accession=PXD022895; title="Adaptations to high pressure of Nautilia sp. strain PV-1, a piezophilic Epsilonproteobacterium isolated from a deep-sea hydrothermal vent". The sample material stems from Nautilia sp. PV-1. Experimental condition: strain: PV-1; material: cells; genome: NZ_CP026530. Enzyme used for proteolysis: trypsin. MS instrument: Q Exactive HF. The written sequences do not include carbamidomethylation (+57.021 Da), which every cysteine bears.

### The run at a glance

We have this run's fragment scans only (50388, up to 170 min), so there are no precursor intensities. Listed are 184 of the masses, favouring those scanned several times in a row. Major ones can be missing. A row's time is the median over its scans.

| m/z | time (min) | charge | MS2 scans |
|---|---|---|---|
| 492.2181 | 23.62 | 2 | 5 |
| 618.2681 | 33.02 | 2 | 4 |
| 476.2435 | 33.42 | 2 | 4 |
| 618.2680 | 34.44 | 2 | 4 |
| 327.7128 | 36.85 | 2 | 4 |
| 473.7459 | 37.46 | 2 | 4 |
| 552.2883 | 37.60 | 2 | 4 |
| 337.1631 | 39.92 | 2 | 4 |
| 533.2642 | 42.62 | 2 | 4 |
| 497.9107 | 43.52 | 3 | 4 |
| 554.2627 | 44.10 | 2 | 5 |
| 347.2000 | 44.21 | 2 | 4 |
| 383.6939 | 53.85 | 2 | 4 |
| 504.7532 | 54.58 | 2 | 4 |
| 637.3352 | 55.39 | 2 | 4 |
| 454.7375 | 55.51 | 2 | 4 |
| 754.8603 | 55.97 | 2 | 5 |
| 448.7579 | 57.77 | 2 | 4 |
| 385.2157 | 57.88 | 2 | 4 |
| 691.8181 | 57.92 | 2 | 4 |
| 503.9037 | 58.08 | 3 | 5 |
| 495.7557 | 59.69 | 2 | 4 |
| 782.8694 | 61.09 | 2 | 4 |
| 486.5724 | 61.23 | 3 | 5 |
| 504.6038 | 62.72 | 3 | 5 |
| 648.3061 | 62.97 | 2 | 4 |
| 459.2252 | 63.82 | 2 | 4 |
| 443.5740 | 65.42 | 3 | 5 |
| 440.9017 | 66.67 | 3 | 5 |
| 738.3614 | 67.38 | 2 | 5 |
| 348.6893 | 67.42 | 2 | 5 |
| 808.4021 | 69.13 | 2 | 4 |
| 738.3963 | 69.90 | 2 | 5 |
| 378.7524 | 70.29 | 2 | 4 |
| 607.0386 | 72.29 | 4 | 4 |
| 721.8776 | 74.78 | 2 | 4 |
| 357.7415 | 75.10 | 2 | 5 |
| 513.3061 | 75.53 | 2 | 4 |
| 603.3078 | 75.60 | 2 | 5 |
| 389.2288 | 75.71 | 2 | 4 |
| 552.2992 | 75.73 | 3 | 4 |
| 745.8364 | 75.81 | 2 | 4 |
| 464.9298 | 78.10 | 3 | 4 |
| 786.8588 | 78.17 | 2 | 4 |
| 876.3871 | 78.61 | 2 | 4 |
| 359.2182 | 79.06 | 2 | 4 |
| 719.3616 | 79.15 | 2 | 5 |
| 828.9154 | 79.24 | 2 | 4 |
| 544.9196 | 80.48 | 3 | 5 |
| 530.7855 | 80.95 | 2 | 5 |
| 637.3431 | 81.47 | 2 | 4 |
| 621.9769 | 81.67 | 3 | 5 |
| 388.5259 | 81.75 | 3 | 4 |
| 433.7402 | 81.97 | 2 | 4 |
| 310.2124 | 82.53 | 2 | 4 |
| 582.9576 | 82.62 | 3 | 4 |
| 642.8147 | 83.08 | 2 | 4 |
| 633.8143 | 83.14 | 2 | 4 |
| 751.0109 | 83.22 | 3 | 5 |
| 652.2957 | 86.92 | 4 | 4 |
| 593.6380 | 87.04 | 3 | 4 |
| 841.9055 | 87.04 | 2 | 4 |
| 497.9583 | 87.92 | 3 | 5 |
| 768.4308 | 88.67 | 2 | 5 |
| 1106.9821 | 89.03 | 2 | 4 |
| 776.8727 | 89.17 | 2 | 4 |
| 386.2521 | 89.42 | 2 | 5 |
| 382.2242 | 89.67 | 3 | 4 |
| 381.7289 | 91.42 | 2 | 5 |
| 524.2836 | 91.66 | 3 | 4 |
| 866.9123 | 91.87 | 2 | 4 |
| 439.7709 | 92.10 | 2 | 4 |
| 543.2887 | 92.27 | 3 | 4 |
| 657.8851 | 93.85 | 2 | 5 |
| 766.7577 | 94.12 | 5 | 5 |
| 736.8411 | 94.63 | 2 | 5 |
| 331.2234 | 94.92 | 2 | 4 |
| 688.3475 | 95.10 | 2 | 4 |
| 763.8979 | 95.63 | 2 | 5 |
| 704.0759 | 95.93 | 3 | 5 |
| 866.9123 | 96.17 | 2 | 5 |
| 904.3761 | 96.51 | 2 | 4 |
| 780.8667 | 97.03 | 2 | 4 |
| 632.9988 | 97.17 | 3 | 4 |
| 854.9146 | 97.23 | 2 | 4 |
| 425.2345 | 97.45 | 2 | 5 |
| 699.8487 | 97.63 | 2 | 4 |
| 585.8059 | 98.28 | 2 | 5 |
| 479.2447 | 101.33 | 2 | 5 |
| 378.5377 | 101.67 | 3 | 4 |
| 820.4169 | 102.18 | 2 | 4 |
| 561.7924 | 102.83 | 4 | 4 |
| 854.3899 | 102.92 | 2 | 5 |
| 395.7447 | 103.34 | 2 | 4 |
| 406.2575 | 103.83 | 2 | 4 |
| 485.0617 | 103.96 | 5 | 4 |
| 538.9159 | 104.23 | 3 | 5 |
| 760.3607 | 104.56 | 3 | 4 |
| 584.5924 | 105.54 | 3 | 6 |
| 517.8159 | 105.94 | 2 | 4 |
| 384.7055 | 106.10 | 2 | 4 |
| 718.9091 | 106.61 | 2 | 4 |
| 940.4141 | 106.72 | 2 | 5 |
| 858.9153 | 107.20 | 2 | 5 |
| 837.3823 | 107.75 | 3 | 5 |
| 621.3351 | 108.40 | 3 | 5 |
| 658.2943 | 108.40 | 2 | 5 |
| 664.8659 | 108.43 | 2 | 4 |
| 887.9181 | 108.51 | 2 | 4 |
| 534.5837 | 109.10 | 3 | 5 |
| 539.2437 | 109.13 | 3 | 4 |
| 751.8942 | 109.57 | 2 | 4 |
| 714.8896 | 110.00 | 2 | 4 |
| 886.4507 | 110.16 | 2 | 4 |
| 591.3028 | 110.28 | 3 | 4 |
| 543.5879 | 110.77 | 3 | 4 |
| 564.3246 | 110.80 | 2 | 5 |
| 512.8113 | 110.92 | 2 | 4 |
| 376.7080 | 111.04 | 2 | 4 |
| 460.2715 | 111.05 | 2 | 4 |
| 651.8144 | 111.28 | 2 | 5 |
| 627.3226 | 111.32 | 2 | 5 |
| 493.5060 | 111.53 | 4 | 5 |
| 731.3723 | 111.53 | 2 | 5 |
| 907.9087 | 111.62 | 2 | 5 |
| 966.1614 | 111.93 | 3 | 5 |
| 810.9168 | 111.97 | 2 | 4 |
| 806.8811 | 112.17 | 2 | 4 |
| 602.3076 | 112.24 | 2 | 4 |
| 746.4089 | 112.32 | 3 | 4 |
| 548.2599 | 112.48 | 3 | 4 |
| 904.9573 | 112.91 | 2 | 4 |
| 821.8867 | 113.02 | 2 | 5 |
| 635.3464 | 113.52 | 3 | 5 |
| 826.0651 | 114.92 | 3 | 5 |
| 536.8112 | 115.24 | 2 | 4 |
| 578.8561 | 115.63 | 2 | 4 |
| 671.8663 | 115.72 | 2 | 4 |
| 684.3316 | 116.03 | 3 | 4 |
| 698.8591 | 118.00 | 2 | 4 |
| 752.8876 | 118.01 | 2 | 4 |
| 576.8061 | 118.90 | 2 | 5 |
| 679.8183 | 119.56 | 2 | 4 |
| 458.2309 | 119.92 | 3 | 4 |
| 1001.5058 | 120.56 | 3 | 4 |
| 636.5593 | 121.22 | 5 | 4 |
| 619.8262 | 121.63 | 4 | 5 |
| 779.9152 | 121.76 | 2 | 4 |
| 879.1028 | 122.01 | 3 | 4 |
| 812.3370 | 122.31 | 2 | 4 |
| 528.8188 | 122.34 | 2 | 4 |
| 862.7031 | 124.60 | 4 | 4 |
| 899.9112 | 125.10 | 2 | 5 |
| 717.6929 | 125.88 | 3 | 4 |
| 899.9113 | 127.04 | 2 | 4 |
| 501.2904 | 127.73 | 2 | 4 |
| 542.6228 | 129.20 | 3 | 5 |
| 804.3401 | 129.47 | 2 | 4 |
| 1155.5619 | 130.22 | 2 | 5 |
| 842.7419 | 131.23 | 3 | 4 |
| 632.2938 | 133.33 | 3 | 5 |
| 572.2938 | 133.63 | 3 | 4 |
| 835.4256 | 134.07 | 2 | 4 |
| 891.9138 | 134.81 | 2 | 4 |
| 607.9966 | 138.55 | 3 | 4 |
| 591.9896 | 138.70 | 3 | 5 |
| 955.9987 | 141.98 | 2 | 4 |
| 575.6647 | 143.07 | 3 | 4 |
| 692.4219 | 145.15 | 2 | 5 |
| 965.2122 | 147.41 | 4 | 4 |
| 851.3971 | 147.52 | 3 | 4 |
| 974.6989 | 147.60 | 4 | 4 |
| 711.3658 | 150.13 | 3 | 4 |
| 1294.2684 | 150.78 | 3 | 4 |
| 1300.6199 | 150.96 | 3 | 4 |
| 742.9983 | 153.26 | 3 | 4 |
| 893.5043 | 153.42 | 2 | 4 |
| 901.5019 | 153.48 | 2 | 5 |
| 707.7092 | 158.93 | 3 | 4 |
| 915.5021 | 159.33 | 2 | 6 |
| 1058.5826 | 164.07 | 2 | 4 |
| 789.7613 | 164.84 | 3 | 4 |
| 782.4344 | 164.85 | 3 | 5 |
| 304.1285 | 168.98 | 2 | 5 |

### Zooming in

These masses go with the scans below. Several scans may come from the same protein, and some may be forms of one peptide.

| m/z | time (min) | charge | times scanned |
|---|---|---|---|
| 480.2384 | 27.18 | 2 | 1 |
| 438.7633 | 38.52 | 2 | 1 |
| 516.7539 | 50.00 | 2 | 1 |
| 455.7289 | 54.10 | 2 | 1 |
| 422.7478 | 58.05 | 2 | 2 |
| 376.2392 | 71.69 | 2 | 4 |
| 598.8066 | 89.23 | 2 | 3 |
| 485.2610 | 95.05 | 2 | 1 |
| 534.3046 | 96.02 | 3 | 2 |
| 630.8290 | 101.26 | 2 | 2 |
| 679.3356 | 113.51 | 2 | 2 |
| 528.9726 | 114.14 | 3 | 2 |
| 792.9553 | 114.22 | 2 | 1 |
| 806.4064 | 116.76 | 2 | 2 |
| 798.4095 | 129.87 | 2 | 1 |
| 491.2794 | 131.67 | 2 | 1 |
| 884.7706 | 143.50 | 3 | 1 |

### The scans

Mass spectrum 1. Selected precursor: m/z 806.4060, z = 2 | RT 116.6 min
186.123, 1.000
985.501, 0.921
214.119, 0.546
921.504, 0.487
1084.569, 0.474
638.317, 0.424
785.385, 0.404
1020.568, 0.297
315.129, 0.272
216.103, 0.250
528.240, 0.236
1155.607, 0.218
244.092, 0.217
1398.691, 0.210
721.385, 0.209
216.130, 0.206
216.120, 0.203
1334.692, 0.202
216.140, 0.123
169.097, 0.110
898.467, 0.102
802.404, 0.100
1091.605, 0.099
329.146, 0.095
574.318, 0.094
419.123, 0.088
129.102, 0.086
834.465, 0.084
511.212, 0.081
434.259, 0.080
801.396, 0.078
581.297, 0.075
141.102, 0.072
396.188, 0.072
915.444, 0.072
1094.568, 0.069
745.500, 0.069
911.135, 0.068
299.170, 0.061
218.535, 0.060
Assignments:
434.259: y4
581.297: y5 +M(+15.99)
638.317: y6 +G
785.385: y7 +F
898.467: y8 +L
985.501: y9 +S
1084.569: y10 +V
1155.607: y11 +A
1398.691: y13 +DQ
214.119: b2 +NV
329.146: b3 +D
528.240: b5 +QA
129.102: y1-H2O
574.318: y6-CH4SO
721.385: y7-CH4SO
834.465: y8-CH4SO
921.504: y9-CH4SO
1020.568: y10-CH4SO
1091.605: y11-CH4SO
1334.692: y13-CH4SO
511.212: b5-NH3
186.123: a2
244.092: internal DQ
299.170: internal QAV
315.129: internal DQA
Sequence: NVDQAVSLFGM(+15.99)STVK, very high, 99%

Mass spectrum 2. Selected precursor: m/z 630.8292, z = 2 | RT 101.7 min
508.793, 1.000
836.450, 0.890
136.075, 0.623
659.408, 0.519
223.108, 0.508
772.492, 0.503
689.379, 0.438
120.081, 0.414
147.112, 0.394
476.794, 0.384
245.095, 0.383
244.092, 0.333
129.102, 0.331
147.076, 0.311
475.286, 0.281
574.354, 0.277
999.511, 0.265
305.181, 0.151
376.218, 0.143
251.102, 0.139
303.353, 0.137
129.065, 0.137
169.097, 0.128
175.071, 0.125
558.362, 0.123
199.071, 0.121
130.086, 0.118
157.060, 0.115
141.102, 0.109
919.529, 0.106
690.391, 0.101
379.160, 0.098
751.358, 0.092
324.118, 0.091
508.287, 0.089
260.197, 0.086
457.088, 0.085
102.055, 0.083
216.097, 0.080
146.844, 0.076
Assignments:
147.112: y1 +K
260.197: y2 +L
558.362: y5 +ANL
659.408: y6 +T
772.492: y7 +L
919.529: y8 +M(+15.99)
508.793: y9(2+) +P
129.102: y1-H2O
130.086: y1-NH3
476.794: y9-CH4SO(2+)
324.118: b3-H2O
102.055: a1
Sequence: EDPM(+15.99)LTANLLK, very high, 99%

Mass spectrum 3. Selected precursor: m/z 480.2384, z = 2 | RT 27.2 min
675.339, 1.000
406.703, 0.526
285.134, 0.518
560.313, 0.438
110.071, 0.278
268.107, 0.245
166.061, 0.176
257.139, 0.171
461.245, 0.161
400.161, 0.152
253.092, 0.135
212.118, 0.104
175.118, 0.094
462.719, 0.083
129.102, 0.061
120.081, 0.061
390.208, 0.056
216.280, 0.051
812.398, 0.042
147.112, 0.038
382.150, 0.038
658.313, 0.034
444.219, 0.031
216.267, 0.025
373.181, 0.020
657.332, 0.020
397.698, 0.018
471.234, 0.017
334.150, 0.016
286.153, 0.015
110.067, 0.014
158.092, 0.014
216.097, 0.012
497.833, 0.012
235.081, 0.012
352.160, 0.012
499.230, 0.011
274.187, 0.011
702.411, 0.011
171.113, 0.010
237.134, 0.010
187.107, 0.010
Assignments:
175.118: y1 +R
390.208: y3 +SQ
461.245: y4 +A
560.313: y5 +V
675.339: y6 +D
812.398: y7 +H
406.703: y7(2+)
285.134: b2 +FH
400.161: b3 +D
499.230: b4 +V
158.092: y1-NH3
286.153: y2-NH3
373.181: y3-NH3
444.219: y4-NH3
657.332: y6-H2O
658.313: y6-NH3
397.698: y7-H2O(2+)
382.150: b3-H2O
257.139: a2
471.234: precursor-H2O(2+)
171.113: internal VA
216.097: internal SQ
253.092: internal HD
352.160: internal HDV
110.071: H immonium
120.081: F immonium
Sequence: FHDVASQR, very high, 99%

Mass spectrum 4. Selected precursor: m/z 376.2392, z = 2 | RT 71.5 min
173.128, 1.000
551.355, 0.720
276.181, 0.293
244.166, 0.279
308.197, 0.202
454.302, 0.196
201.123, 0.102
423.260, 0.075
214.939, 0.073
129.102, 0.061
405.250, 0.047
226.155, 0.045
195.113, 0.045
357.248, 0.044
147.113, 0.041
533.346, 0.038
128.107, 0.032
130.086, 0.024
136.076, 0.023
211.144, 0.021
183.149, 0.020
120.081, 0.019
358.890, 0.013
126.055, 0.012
Assignments:
147.113: y1 +K
244.166: y2 +P
357.248: y3 +L
454.302: y4 +P
551.355: y5 +P
276.181: y5(2+)
201.123: b2 +SL
129.102: y1-H2O
130.086: y1-NH3
226.155: y2-H2O
173.128: a2
183.149: internal LP-CO
195.113: internal PP
211.144: internal LP
308.197: internal LPP
405.250: internal PPLP
Sequence: SLPPLPK, high, 90%

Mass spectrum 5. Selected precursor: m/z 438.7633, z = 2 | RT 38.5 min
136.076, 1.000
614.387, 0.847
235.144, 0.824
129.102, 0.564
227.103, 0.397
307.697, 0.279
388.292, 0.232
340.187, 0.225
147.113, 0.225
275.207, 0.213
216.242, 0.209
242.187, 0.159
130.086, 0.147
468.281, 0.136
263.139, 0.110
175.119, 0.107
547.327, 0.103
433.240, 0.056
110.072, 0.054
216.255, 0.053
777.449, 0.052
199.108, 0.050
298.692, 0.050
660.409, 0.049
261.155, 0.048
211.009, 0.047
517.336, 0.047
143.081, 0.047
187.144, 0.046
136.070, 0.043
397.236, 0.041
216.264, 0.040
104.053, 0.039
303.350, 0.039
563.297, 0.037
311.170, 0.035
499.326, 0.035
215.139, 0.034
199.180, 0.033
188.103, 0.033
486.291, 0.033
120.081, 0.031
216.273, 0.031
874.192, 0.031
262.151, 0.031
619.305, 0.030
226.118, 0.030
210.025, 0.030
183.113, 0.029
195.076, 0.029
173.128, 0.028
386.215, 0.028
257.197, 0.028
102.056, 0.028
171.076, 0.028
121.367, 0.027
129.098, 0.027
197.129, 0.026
Assignments:
147.113: y1 +K
275.207: y2 +K
388.292: y3 +I
517.336: y4 +E
614.387: y5 +P
307.697: y5(2+)
777.449: y6 +Y
263.139: b2 +VY
129.102: y1-H2O
130.086: y1-NH3
257.197: y2-H2O
499.326: y4-H2O
298.692: y5-H2O(2+)
235.144: a2
199.108: internal PE-CO
227.103: internal PE
242.187: internal IK
340.187: internal PEI
468.281: internal PEIK
102.056: E immonium
136.076: Y immonium
Sequence: VYPEIKK, very high, 98%

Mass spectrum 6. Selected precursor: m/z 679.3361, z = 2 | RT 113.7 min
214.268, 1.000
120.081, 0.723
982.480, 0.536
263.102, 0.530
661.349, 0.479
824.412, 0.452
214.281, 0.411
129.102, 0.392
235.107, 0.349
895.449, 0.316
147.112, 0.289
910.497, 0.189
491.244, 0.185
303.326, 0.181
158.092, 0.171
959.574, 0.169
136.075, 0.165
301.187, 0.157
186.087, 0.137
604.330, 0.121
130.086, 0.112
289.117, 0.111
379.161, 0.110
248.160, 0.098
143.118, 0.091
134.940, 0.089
Assignments:
147.112: y1 +K
248.160: y2 +T
491.244: y4 +NE
604.330: y5 +I
661.349: y6 +G
824.412: y7 +Y
895.449: y8 +A
982.480: y9 +S
263.102: b2 +FD
129.102: y1-H2O
130.086: y1-NH3
235.107: a2
379.161: internal SAYG
120.081: F immonium
136.075: Y immonium
Sequence: FDLSAYGINETK, very high, 99%

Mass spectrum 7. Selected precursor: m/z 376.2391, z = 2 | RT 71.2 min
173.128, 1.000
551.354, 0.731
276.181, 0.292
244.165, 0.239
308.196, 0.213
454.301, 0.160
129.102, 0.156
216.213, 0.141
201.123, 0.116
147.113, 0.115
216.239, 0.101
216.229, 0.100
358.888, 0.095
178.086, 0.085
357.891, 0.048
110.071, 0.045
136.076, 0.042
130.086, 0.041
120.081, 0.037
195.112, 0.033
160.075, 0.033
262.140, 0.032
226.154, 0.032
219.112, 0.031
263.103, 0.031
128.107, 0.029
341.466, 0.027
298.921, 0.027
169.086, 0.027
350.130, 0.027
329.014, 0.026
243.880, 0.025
Same precursor as scan 4 and at about the same time. Shared peaks include that scan's b2, y1, y2, y4, y5 and y5(2+).
Assignments:
147.113: y1 +K
244.165: y2 +P
454.301: y4 +PL
551.354: y5 +P
276.181: y5(2+)
201.123: b2 +SL
129.102: y1-H2O
130.086: y1-NH3
226.154: y2-H2O
173.128: a2
195.112: internal PP
308.196: internal LPP
Sequence: SLPPLPK, low, 60%

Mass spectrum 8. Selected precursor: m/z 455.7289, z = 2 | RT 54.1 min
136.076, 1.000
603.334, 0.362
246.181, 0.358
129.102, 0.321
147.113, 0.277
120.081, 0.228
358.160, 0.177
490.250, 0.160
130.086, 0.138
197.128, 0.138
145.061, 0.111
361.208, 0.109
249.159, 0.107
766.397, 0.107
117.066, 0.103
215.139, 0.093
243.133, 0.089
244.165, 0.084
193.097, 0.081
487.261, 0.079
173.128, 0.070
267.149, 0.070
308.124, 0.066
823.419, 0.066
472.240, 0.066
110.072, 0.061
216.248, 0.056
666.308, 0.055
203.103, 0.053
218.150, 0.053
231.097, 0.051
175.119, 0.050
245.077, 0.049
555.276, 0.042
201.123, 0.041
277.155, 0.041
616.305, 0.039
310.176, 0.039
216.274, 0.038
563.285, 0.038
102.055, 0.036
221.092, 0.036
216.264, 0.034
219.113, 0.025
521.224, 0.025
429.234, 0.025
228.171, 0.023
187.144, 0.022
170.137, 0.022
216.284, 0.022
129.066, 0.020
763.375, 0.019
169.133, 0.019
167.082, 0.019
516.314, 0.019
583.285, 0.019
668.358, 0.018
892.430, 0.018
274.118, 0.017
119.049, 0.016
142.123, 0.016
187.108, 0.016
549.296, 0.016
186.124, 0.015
Assignments:
147.113: y1 +K
246.181: y2 +V
361.208: y3 +D
490.250: y4 +E
603.334: y5 +L
766.397: y6 +Y
823.419: y7 +G
145.061: b2 +SG
308.124: b3 +Y
129.102: y1-H2O
130.086: y1-NH3
228.171: y2-H2O
472.240: y4-H2O
117.066: a2
193.097: internal GY-CO
215.139: internal LE-CO
221.092: internal GY
243.133: internal LE
245.077: internal ED
249.159: internal YL-CO
277.155: internal YL
358.160: internal LED
521.224: internal YLED
102.055: E immonium
136.076: Y immonium
Sequence: SGYLEDVK, very high, 99%

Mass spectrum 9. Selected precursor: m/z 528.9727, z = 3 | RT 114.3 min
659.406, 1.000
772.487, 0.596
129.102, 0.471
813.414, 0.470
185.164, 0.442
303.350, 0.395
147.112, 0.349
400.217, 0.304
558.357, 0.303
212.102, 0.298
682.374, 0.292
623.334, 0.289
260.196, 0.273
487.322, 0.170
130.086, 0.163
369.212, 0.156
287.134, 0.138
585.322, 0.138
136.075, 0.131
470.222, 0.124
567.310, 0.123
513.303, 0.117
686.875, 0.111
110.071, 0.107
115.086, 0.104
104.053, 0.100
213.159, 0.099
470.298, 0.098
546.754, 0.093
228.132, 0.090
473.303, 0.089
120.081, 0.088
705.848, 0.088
Against scan 2, this peptide measures about 324.25 Da heavier. The peaks in common include scan 2's y1, y2, y5, y6 and y7.
Assignments:
147.112: y1 +K
260.196: y2 +L
487.322: y4 +NL
558.357: y5 +A
659.406: y6 +T
772.487: y7 +L
686.875: y12(2+)
213.159: b2 +IV
470.298: b4 +KE
585.322: b5 +D
682.374: b6 +P
813.414: b7 +M
129.102: y1-H2O
130.086: y1-NH3
567.310: b5-H2O
185.164: a2
228.132: internal NL
287.134: internal TAN
400.217: internal LTAN
470.222: internal KEDP
104.053: M immonium
Sequence: IVKEDPMLTANLLK, very high, 99%

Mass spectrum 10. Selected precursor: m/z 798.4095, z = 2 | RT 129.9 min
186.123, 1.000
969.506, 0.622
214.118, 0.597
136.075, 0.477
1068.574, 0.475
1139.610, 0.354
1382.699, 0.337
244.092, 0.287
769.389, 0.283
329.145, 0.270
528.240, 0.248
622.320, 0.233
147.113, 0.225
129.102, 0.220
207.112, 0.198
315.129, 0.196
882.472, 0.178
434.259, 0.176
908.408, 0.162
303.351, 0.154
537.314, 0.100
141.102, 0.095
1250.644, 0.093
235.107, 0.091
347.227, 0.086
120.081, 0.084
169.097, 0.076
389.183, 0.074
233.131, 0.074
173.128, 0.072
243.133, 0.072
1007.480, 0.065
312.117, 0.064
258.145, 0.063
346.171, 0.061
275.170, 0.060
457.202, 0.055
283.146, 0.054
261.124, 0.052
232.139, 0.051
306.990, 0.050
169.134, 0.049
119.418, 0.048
Relative to scan 1, the neutral mass is about 15.99 Da lighter. The peaks in common include scan 1's b2, b3, b5 and y4. Shifted by that mass: scan 1's y6 to 622.320, y7 to 769.389, y8 to 882.472, y9 to 969.506, y10 to 1068.574.
Assignments:
147.113: y1 +K
347.227: y3 +TV
434.259: y4 +S
622.320: y6 +GM
769.389: y7 +F
882.472: y8 +L
969.506: y9 +S
1068.574: y10 +V
1139.610: y11 +A
1382.699: y13 +DQ
214.118: b2 +NV
329.145: b3 +D
457.202: b4 +Q
528.240: b5 +A
129.102: y1-H2O
1250.644: y12-NH3
312.117: b3-NH3
186.123: a2
244.092: internal DQ
258.145: internal AVS
315.129: internal DQA
120.081: F immonium
Sequence: NVDQAVSLFGMSTVK, very high, 99%

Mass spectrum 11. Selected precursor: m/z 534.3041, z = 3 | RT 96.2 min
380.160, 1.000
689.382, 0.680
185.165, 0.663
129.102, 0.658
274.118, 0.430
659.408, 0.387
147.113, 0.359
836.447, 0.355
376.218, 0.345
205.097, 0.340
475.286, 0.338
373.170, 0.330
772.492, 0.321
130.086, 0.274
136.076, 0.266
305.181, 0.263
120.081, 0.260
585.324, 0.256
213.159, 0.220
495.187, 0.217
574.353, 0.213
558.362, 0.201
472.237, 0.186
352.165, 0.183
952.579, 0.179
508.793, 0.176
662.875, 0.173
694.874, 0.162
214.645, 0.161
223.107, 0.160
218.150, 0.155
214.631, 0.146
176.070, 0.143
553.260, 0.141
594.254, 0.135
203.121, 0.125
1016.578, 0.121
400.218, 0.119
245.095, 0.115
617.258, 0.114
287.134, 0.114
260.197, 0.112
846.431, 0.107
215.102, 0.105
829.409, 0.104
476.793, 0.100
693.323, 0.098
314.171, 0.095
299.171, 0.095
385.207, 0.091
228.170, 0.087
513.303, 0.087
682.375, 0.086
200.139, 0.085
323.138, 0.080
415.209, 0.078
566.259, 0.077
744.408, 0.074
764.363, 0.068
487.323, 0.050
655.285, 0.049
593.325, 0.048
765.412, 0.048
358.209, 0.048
Against scan 9, this peptide measures about 15.99 Da heavier. Recurring here: that scan's b5, b6, y1, y2, y4, y5, y6 and y7. Moved by the same mass, divided by the ion's charge: that scan's b7 to 829.409, y12(2+) to 694.874.
Assignments:
147.113: y1 +K
260.197: y2 +L
487.323: y4 +NL
558.362: y5 +A
659.408: y6 +T
772.492: y7 +L
1016.578: y9 +PM(+15.99)
508.793: y9(2+)
694.874: y12(2+) +KED
744.408: y13(2+) +V
213.159: b2 +IV
585.324: b5 +KED
682.375: b6 +P
829.409: b7 +M(+15.99)
415.209: b7(2+)
129.102: y1-H2O
130.086: y1-NH3
952.579: y9-CH4SO
476.793: y9-CH4SO(2+)
662.875: y12-CH4SO(2+)
765.412: b7-CH4SO
185.165: a2
287.134: internal TAN
299.171: internal ANL
373.170: internal KED
400.218: internal LTAN
472.237: internal VKED
Sequence: IVKEDPM(+15.99)LTANLLK, very high, 99%

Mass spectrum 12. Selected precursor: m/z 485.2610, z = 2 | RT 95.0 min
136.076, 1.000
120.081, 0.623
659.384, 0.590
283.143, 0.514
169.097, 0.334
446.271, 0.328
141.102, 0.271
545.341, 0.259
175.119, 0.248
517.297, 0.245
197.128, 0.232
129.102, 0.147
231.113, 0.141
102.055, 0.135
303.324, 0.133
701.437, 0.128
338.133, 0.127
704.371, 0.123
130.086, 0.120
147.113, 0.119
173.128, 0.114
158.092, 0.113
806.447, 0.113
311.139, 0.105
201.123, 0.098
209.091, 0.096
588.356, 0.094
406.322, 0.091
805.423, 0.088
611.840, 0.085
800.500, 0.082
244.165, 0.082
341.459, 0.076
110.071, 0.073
Assignments:
175.119: y1 +R
446.271: y4 +SAL
545.341: y5 +V
659.384: y6 +N
806.447: y7 +F
311.139: b2 +YF
158.092: y1-NH3
283.143: a2
120.081: F immonium
136.076: Y immonium
Sequence: YFNVSALR, high, 95%

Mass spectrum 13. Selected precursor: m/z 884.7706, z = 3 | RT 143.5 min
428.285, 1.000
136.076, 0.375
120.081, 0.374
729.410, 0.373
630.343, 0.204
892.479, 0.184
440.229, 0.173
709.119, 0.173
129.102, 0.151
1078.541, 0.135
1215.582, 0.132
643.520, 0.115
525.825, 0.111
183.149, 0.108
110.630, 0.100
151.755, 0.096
Assignments:
428.285: y4
630.343: y6 +SD
729.410: y7 +V
892.479: y8 +Y
1078.541: y10 +DA
129.102: y1-H2O
120.081: F immonium
136.076: Y immonium
Sequence: EALQNYYLNLGFM(+15.99)DAYVSDPLAK picked at isotope +1, low, 55%

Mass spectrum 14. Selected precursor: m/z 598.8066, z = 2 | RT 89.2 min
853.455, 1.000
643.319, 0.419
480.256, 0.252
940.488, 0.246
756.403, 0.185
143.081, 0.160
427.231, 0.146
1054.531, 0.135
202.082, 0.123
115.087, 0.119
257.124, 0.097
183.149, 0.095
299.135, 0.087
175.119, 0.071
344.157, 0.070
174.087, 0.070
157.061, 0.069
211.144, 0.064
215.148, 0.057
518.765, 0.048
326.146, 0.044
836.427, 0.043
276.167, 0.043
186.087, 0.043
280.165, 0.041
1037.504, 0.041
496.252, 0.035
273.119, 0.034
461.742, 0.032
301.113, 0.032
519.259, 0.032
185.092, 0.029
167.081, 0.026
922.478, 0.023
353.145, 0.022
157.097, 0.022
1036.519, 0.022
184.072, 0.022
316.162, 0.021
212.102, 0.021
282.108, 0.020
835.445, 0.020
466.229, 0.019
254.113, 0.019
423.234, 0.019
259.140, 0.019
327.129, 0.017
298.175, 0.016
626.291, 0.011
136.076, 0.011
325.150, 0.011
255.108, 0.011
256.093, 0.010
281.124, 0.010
Assignments:
175.119: y1 +R
276.167: y2 +T
423.234: y3 +F
480.256: y4 +G
643.319: y5 +Y
756.403: y6 +L
853.455: y7 +P
427.231: y7(2+)
940.488: y8 +S
1054.531: y9 +N
143.081: b2 +AA
257.124: b3 +N
344.157: b4 +S
259.140: y2-NH3
626.291: y5-NH3
835.445: y7-H2O
836.427: y7-NH3
922.478: y8-H2O
461.742: y8-H2O(2+)
1036.519: y9-H2O
1037.504: y9-NH3
518.765: y9-H2O(2+)
519.259: y9-NH3(2+)
326.146: b4-H2O
327.129: b4-NH3
115.087: a2
316.162: a4
157.097: internal SP-CO
167.081: internal SP-H2O
174.087: internal NS-CO
183.149: internal PL-CO
184.072: internal NS-H2O
185.092: internal SP
186.087: internal AN
202.082: internal NS
211.144: internal PL
255.108: internal ANS-H2O
273.119: internal ANS
280.165: internal SPL-H2O
281.124: internal NSP-H2O
298.175: internal SPL
299.135: internal NSP
136.076: Y immonium
Sequence: AANSPLYGFTR, very high, 99%

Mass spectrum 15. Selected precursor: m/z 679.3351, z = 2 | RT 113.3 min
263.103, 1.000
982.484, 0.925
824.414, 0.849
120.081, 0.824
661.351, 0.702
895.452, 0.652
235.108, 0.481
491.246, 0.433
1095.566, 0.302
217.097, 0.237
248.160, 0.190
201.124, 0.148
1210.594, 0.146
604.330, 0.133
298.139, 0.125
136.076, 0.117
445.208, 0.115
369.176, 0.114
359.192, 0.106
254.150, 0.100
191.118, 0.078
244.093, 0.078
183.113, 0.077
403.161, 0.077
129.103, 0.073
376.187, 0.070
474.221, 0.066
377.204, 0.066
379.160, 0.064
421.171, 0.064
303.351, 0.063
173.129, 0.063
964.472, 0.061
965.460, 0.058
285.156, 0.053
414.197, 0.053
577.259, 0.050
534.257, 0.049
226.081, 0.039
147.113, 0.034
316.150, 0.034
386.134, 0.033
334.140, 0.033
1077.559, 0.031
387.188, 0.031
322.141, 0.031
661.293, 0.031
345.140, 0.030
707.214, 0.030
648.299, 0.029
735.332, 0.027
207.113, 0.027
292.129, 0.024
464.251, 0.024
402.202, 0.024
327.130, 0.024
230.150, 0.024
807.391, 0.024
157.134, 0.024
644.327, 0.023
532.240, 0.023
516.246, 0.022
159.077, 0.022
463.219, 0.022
The same precursor as scan 6 and at about the same time. Shared peaks include that scan's y1, y2, y4, y5, y6, y7, y8 and y9.
Assignments:
147.113: y1 +K
248.160: y2 +T
377.204: y3 +E
491.246: y4 +N
604.330: y5 +I
661.351: y6 +G
824.414: y7 +Y
895.452: y8 +A
982.484: y9 +S
1095.566: y10 +L
1210.594: y11 +D
263.103: b2 +FD
376.187: b3 +L
463.219: b4 +S
534.257: b5 +A
129.103: y1-H2O
230.150: y2-H2O
359.192: y3-H2O
474.221: y4-NH3
644.327: y6-NH3
807.391: y7-NH3
964.472: y9-H2O
965.460: y9-NH3
1077.559: y10-H2O
445.208: b4-H2O
516.246: b5-H2O
235.108: a2
159.077: internal SA
173.129: internal LS-CO
183.113: internal LS-H2O
201.124: internal LS
226.081: internal NE-H2O
244.093: internal NE
285.156: internal GIN
292.129: internal AYG
298.139: internal DLS-H2O
316.150: internal DLS
322.141: internal SAY
327.130: internal NET-H2O
345.140: internal NET
379.160: internal SAYG
387.188: internal DLSA
414.197: internal GINE
120.081: F immonium
136.076: Y immonium
Sequence: FDLSAYGINETK, very high, 99%

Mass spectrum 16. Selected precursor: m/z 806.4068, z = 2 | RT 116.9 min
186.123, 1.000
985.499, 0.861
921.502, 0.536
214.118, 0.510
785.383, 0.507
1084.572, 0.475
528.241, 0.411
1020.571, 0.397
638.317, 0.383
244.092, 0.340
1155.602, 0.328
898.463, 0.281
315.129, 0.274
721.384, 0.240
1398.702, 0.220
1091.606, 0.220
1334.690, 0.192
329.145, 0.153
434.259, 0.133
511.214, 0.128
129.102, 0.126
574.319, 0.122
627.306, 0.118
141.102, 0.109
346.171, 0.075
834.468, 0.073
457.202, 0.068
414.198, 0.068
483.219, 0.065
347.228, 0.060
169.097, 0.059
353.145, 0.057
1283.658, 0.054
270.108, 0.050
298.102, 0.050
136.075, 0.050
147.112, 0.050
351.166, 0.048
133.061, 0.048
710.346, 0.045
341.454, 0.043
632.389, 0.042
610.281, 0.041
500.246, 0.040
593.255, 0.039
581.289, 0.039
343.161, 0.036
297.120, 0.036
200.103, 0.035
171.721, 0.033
Same precursor as scan 1 and at about the same time. Recurring here: scan 1's y5, y6, y7, y8, y9, y10, y11 and y13.
Assignments:
147.112: y1 +K
347.228: y3 +TV
434.259: y4 +S
581.289: y5 +M(+15.99)
638.317: y6 +G
785.383: y7 +F
898.463: y8 +L
985.499: y9 +S
1084.572: y10 +V
1155.602: y11 +A
1283.658: y12 +Q
1398.702: y13 +D
214.118: b2 +NV
329.145: b3 +D
457.202: b4 +Q
528.241: b5 +A
627.306: b6 +V
129.102: y1-H2O
574.319: y6-CH4SO
721.384: y7-CH4SO
834.468: y8-CH4SO
921.502: y9-CH4SO
1020.571: y10-CH4SO
1091.606: y11-CH4SO
1334.690: y13-CH4SO
511.214: b5-NH3
610.281: b6-NH3
186.123: a2
500.246: a5
200.103: internal QA
244.092: internal DQ
315.129: internal DQA
343.161: internal VDQ
414.198: internal VDQA
Sequence: NVDQAVSLFGM(+15.99)STVK, very high, 99%

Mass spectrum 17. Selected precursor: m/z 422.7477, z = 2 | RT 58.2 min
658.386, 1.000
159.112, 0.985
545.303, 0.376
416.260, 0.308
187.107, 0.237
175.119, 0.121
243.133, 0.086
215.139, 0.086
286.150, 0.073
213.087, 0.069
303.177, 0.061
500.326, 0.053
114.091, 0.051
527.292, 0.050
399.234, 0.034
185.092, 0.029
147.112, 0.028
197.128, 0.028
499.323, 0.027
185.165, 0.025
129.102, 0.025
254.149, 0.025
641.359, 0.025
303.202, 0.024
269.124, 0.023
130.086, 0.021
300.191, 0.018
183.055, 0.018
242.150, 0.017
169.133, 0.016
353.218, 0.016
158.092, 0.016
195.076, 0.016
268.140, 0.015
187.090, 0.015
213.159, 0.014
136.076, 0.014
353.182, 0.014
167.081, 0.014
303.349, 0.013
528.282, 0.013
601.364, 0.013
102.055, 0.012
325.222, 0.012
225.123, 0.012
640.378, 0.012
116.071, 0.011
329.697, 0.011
Assignments:
175.119: y1 +R
303.177: y2 +Q
416.260: y3 +I
545.303: y4 +E
658.386: y5 +L
329.697: y5(2+)
187.107: b2 +SV
300.191: b3 +L
158.092: y1-NH3
286.150: y2-NH3
399.234: y3-NH3
527.292: y4-H2O
528.282: y4-NH3
640.378: y5-H2O
641.359: y5-NH3
159.112: a2
185.165: internal VL-CO
213.159: internal VL
215.139: internal LE-CO
225.123: internal LE-H2O
242.150: internal IQ
243.133: internal LE
102.055: E immonium
Sequence: SVLEIQR, very high, 99%

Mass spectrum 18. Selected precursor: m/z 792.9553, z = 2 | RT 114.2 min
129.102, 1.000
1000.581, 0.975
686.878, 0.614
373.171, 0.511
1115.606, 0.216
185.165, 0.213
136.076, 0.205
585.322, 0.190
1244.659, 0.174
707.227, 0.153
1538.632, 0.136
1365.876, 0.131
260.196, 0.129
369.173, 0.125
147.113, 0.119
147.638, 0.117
Same neutral mass as scan 9, at another charge and at about the same time. Shared peaks include scan 9's b5, y1, y2 and y12(2+).
Assignments:
147.113: y1 +K
260.196: y2 +L
1000.581: y9
1115.606: y10 +D
1244.659: y11 +E
686.878: y12(2+) +K
585.322: b5
129.102: y1-H2O
185.165: a2
373.171: internal KED
Sequence: IVKEDPMLTANLLK, high, 90%

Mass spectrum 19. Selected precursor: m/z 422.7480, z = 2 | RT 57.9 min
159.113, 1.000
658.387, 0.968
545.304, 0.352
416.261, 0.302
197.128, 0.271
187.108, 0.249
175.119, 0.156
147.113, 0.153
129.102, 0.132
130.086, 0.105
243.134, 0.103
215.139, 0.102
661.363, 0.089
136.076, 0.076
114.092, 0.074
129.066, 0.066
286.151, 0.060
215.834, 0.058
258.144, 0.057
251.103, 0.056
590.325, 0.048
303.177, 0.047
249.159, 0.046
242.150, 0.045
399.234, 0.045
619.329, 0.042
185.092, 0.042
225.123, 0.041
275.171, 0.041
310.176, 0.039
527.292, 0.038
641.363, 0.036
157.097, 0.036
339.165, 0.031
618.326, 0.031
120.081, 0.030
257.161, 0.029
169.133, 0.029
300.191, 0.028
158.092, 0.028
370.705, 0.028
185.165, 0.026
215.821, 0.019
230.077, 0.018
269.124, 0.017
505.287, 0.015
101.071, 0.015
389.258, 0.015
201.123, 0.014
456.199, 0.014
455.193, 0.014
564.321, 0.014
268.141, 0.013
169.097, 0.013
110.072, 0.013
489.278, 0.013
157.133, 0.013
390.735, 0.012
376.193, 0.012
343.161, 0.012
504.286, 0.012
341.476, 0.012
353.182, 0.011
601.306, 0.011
Same precursor as scan 17 and at about the same time. Recurring here: scan 17's b2, b3, y1, y2, y3, y4 and y5.
Assignments:
175.119: y1 +R
303.177: y2 +Q
416.261: y3 +I
545.304: y4 +E
658.387: y5 +L
187.108: b2 +SV
300.191: b3 +L
158.092: y1-NH3
286.151: y2-NH3
399.234: y3-NH3
527.292: y4-H2O
641.363: y5-NH3
169.097: b2-H2O
159.113: a2
215.139: internal LE-CO
225.123: internal LE-H2O
242.150: internal IQ
243.134: internal LE
101.071: Q immonium
Sequence: SVLEIQR, high, 95%

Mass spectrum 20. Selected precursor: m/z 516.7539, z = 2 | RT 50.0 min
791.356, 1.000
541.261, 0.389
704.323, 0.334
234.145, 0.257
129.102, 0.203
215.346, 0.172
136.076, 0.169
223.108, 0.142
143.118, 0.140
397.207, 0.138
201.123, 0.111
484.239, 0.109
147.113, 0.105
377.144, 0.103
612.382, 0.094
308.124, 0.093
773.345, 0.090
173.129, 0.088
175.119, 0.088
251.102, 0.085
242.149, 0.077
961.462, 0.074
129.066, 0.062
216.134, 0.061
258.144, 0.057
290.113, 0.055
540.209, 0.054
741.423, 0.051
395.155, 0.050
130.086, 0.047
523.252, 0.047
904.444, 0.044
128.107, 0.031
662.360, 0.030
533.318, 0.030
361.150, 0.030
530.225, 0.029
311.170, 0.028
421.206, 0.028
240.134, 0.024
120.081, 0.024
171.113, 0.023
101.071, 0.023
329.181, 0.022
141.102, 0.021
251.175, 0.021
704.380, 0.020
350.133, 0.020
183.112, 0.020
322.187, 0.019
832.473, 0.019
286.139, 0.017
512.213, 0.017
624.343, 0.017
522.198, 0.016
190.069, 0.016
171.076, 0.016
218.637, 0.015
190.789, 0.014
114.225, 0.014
Assignments:
147.113: y1 +K
234.145: y2 +S
397.207: y3 +Y
484.239: y4 +S
541.261: y5 +G
704.323: y6 +Y
791.356: y7 +S
904.444: y8 +I
961.462: y9 +G
129.066: b2 +AG
242.149: b3 +I
329.181: b4 +S
129.102: y1-H2O
130.086: y1-NH3
216.134: y2-H2O
523.252: y5-H2O
773.345: y7-H2O
311.170: b4-H2O
101.071: a2
143.118: internal GI-CO
171.113: internal GI
173.129: internal IS-CO
183.112: internal IS-H2O
201.123: internal IS
223.108: internal SY-CO
240.134: internal GIS-H2O
251.102: internal SY
258.144: internal GIS
290.113: internal SYG-H2O
308.124: internal SYG
395.155: internal SYGS
421.206: internal GISY
136.076: Y immonium
Sequence: AGISYGSYSK, very high, 99%

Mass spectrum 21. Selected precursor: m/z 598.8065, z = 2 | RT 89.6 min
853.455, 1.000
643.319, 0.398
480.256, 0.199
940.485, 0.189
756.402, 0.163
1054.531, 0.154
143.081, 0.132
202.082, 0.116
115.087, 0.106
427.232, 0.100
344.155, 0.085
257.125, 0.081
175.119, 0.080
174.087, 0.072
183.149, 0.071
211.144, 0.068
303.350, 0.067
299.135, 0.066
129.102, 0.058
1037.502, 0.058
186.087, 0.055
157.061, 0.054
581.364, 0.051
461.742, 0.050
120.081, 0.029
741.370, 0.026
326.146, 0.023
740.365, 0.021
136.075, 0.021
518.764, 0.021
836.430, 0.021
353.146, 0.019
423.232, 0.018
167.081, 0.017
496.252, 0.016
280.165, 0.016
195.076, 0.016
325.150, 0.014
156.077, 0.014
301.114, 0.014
Same precursor as scan 14 and at about the same time. Shared peaks include that scan's y3, y4, y5, y6, y7, y7(2+), y8 and y9.
Assignments:
175.119: y1 +R
423.232: y3 +FT
480.256: y4 +G
643.319: y5 +Y
756.402: y6 +L
853.455: y7 +P
427.232: y7(2+)
940.485: y8 +S
1054.531: y9 +N
143.081: b2 +AA
257.125: b3 +N
344.155: b4 +S
836.430: y7-NH3
461.742: y8-H2O(2+)
1037.502: y9-NH3
518.764: y9-H2O(2+)
326.146: b4-H2O
115.087: a2
174.087: internal NS-CO
183.149: internal PL-CO
186.087: internal AN
202.082: internal NS
211.144: internal PL
299.135: internal NSP
120.081: F immonium
136.075: Y immonium
Sequence: AANSPLYGFTR, very high, 99%

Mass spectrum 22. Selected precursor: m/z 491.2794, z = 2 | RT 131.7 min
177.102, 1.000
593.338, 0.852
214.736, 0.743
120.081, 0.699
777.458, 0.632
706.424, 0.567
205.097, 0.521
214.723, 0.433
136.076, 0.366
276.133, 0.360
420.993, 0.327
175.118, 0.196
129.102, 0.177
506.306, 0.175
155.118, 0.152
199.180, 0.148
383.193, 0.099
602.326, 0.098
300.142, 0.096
Assignments:
175.118: y1 +R
506.306: y4 +FAI
593.338: y5 +S
706.424: y6 +I
777.458: y7 +A
205.097: b2 +GF
276.133: b3 +A
177.102: a2
120.081: F immonium
Sequence: GFAISFAIR, very high, 99%

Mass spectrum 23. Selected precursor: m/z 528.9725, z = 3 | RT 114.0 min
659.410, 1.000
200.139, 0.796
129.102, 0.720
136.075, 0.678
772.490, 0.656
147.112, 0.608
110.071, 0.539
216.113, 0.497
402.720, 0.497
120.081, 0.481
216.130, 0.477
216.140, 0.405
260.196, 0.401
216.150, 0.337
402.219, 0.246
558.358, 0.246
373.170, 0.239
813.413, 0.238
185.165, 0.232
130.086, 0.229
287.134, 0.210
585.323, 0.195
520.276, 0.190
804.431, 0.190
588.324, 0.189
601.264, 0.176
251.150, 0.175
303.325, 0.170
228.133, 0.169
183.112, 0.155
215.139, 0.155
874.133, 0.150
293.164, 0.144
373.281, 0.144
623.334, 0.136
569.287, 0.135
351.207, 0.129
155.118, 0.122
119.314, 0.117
Same neutral mass as scan 18, in a different charge state and at about the same time. Shared peaks include scan 18's b5, y1 and y2.
Assignments:
147.112: y1 +K
260.196: y2 +L
373.281: y3 +L
558.358: y5 +AN
659.410: y6 +T
772.490: y7 +L
585.323: b5
293.164: b5(2+)
813.413: b7 +PM
129.102: y1-H2O
130.086: y1-NH3
185.165: a2
287.134: internal TAN
373.170: internal KED
Sequence: IVKEDPMLTANLLK, very high, 99%

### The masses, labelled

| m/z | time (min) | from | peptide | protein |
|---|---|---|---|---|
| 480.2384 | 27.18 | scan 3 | FHDVASQR | HDOD domain-containing protein (B9L5L5) |
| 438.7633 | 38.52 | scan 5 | VYPEIKK | Outer membrane protein assembly factor BamA (B9L681) |
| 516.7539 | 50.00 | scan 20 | AGISYGSYSK | Outer membrane protein assembly factor BamA (B9L681) |
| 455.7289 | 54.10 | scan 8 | SGYLEDVK | Outer membrane protein assembly factor BamA (B9L681) |
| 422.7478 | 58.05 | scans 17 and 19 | SVLEIQR | HDOD domain-containing protein (B9L5L5) |
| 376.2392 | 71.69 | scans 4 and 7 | SLPPLPK | HDOD domain-containing protein (B9L5L5) |
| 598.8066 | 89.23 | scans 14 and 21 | AANSPLYGFTR | HDOD domain-containing protein (B9L5L5) |
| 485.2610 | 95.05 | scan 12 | YFNVSALR | Outer membrane protein assembly factor BamA (B9L681) |
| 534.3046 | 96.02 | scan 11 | IVKEDPM(+15.99)LTANLLK | HDOD domain-containing protein (B9L5L5) |
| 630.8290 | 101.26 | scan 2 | EDPM(+15.99)LTANLLK | HDOD domain-containing protein (B9L5L5) |
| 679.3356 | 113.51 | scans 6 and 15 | FDLSAYGINETK | HDOD domain-containing protein (B9L5L5) |
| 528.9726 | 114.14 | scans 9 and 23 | IVKEDPMLTANLLK | HDOD domain-containing protein (B9L5L5) |
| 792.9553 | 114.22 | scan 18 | IVKEDPMLTANLLK | HDOD domain-containing protein (B9L5L5) |
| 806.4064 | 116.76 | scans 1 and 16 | NVDQAVSLFGM(+15.99)STVK | HDOD domain-containing protein (B9L5L5) |
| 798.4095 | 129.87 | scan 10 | NVDQAVSLFGMSTVK | HDOD domain-containing protein (B9L5L5) |
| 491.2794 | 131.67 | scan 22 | GFAISFAIR | HDOD domain-containing protein (B9L5L5) |
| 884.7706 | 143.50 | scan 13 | EALQNYYLNLGFM(+15.99)DAYVSDPLAK picked at isotope +1 (uncertain) | Outer membrane protein assembly factor BamA (B9L681), if the peptide is right |

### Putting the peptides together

- Scans 1, 2, 3, 4, 6, 9, 10, 11, 14, 15, 16, 17, 18, 19, 21, 22 and 23: 9 peptides of HDOD domain-containing protein (NAMH_1260, B9L5L5, Nautilia profundicola). These scans cover residues 11-24, 39-63, 67-90 and 95-114 of its 263 residues. Scan 7 may belong here too.
- Scans 5, 8, 12 and 20: 4 peptides of Outer membrane protein assembly factor BamA (NAMH_1477, B9L681, Nautilia profundicola). These scans cover residues 283-290, 310-316, 378-385 and 412-421 of its 725 residues. Scan 13 may belong here too.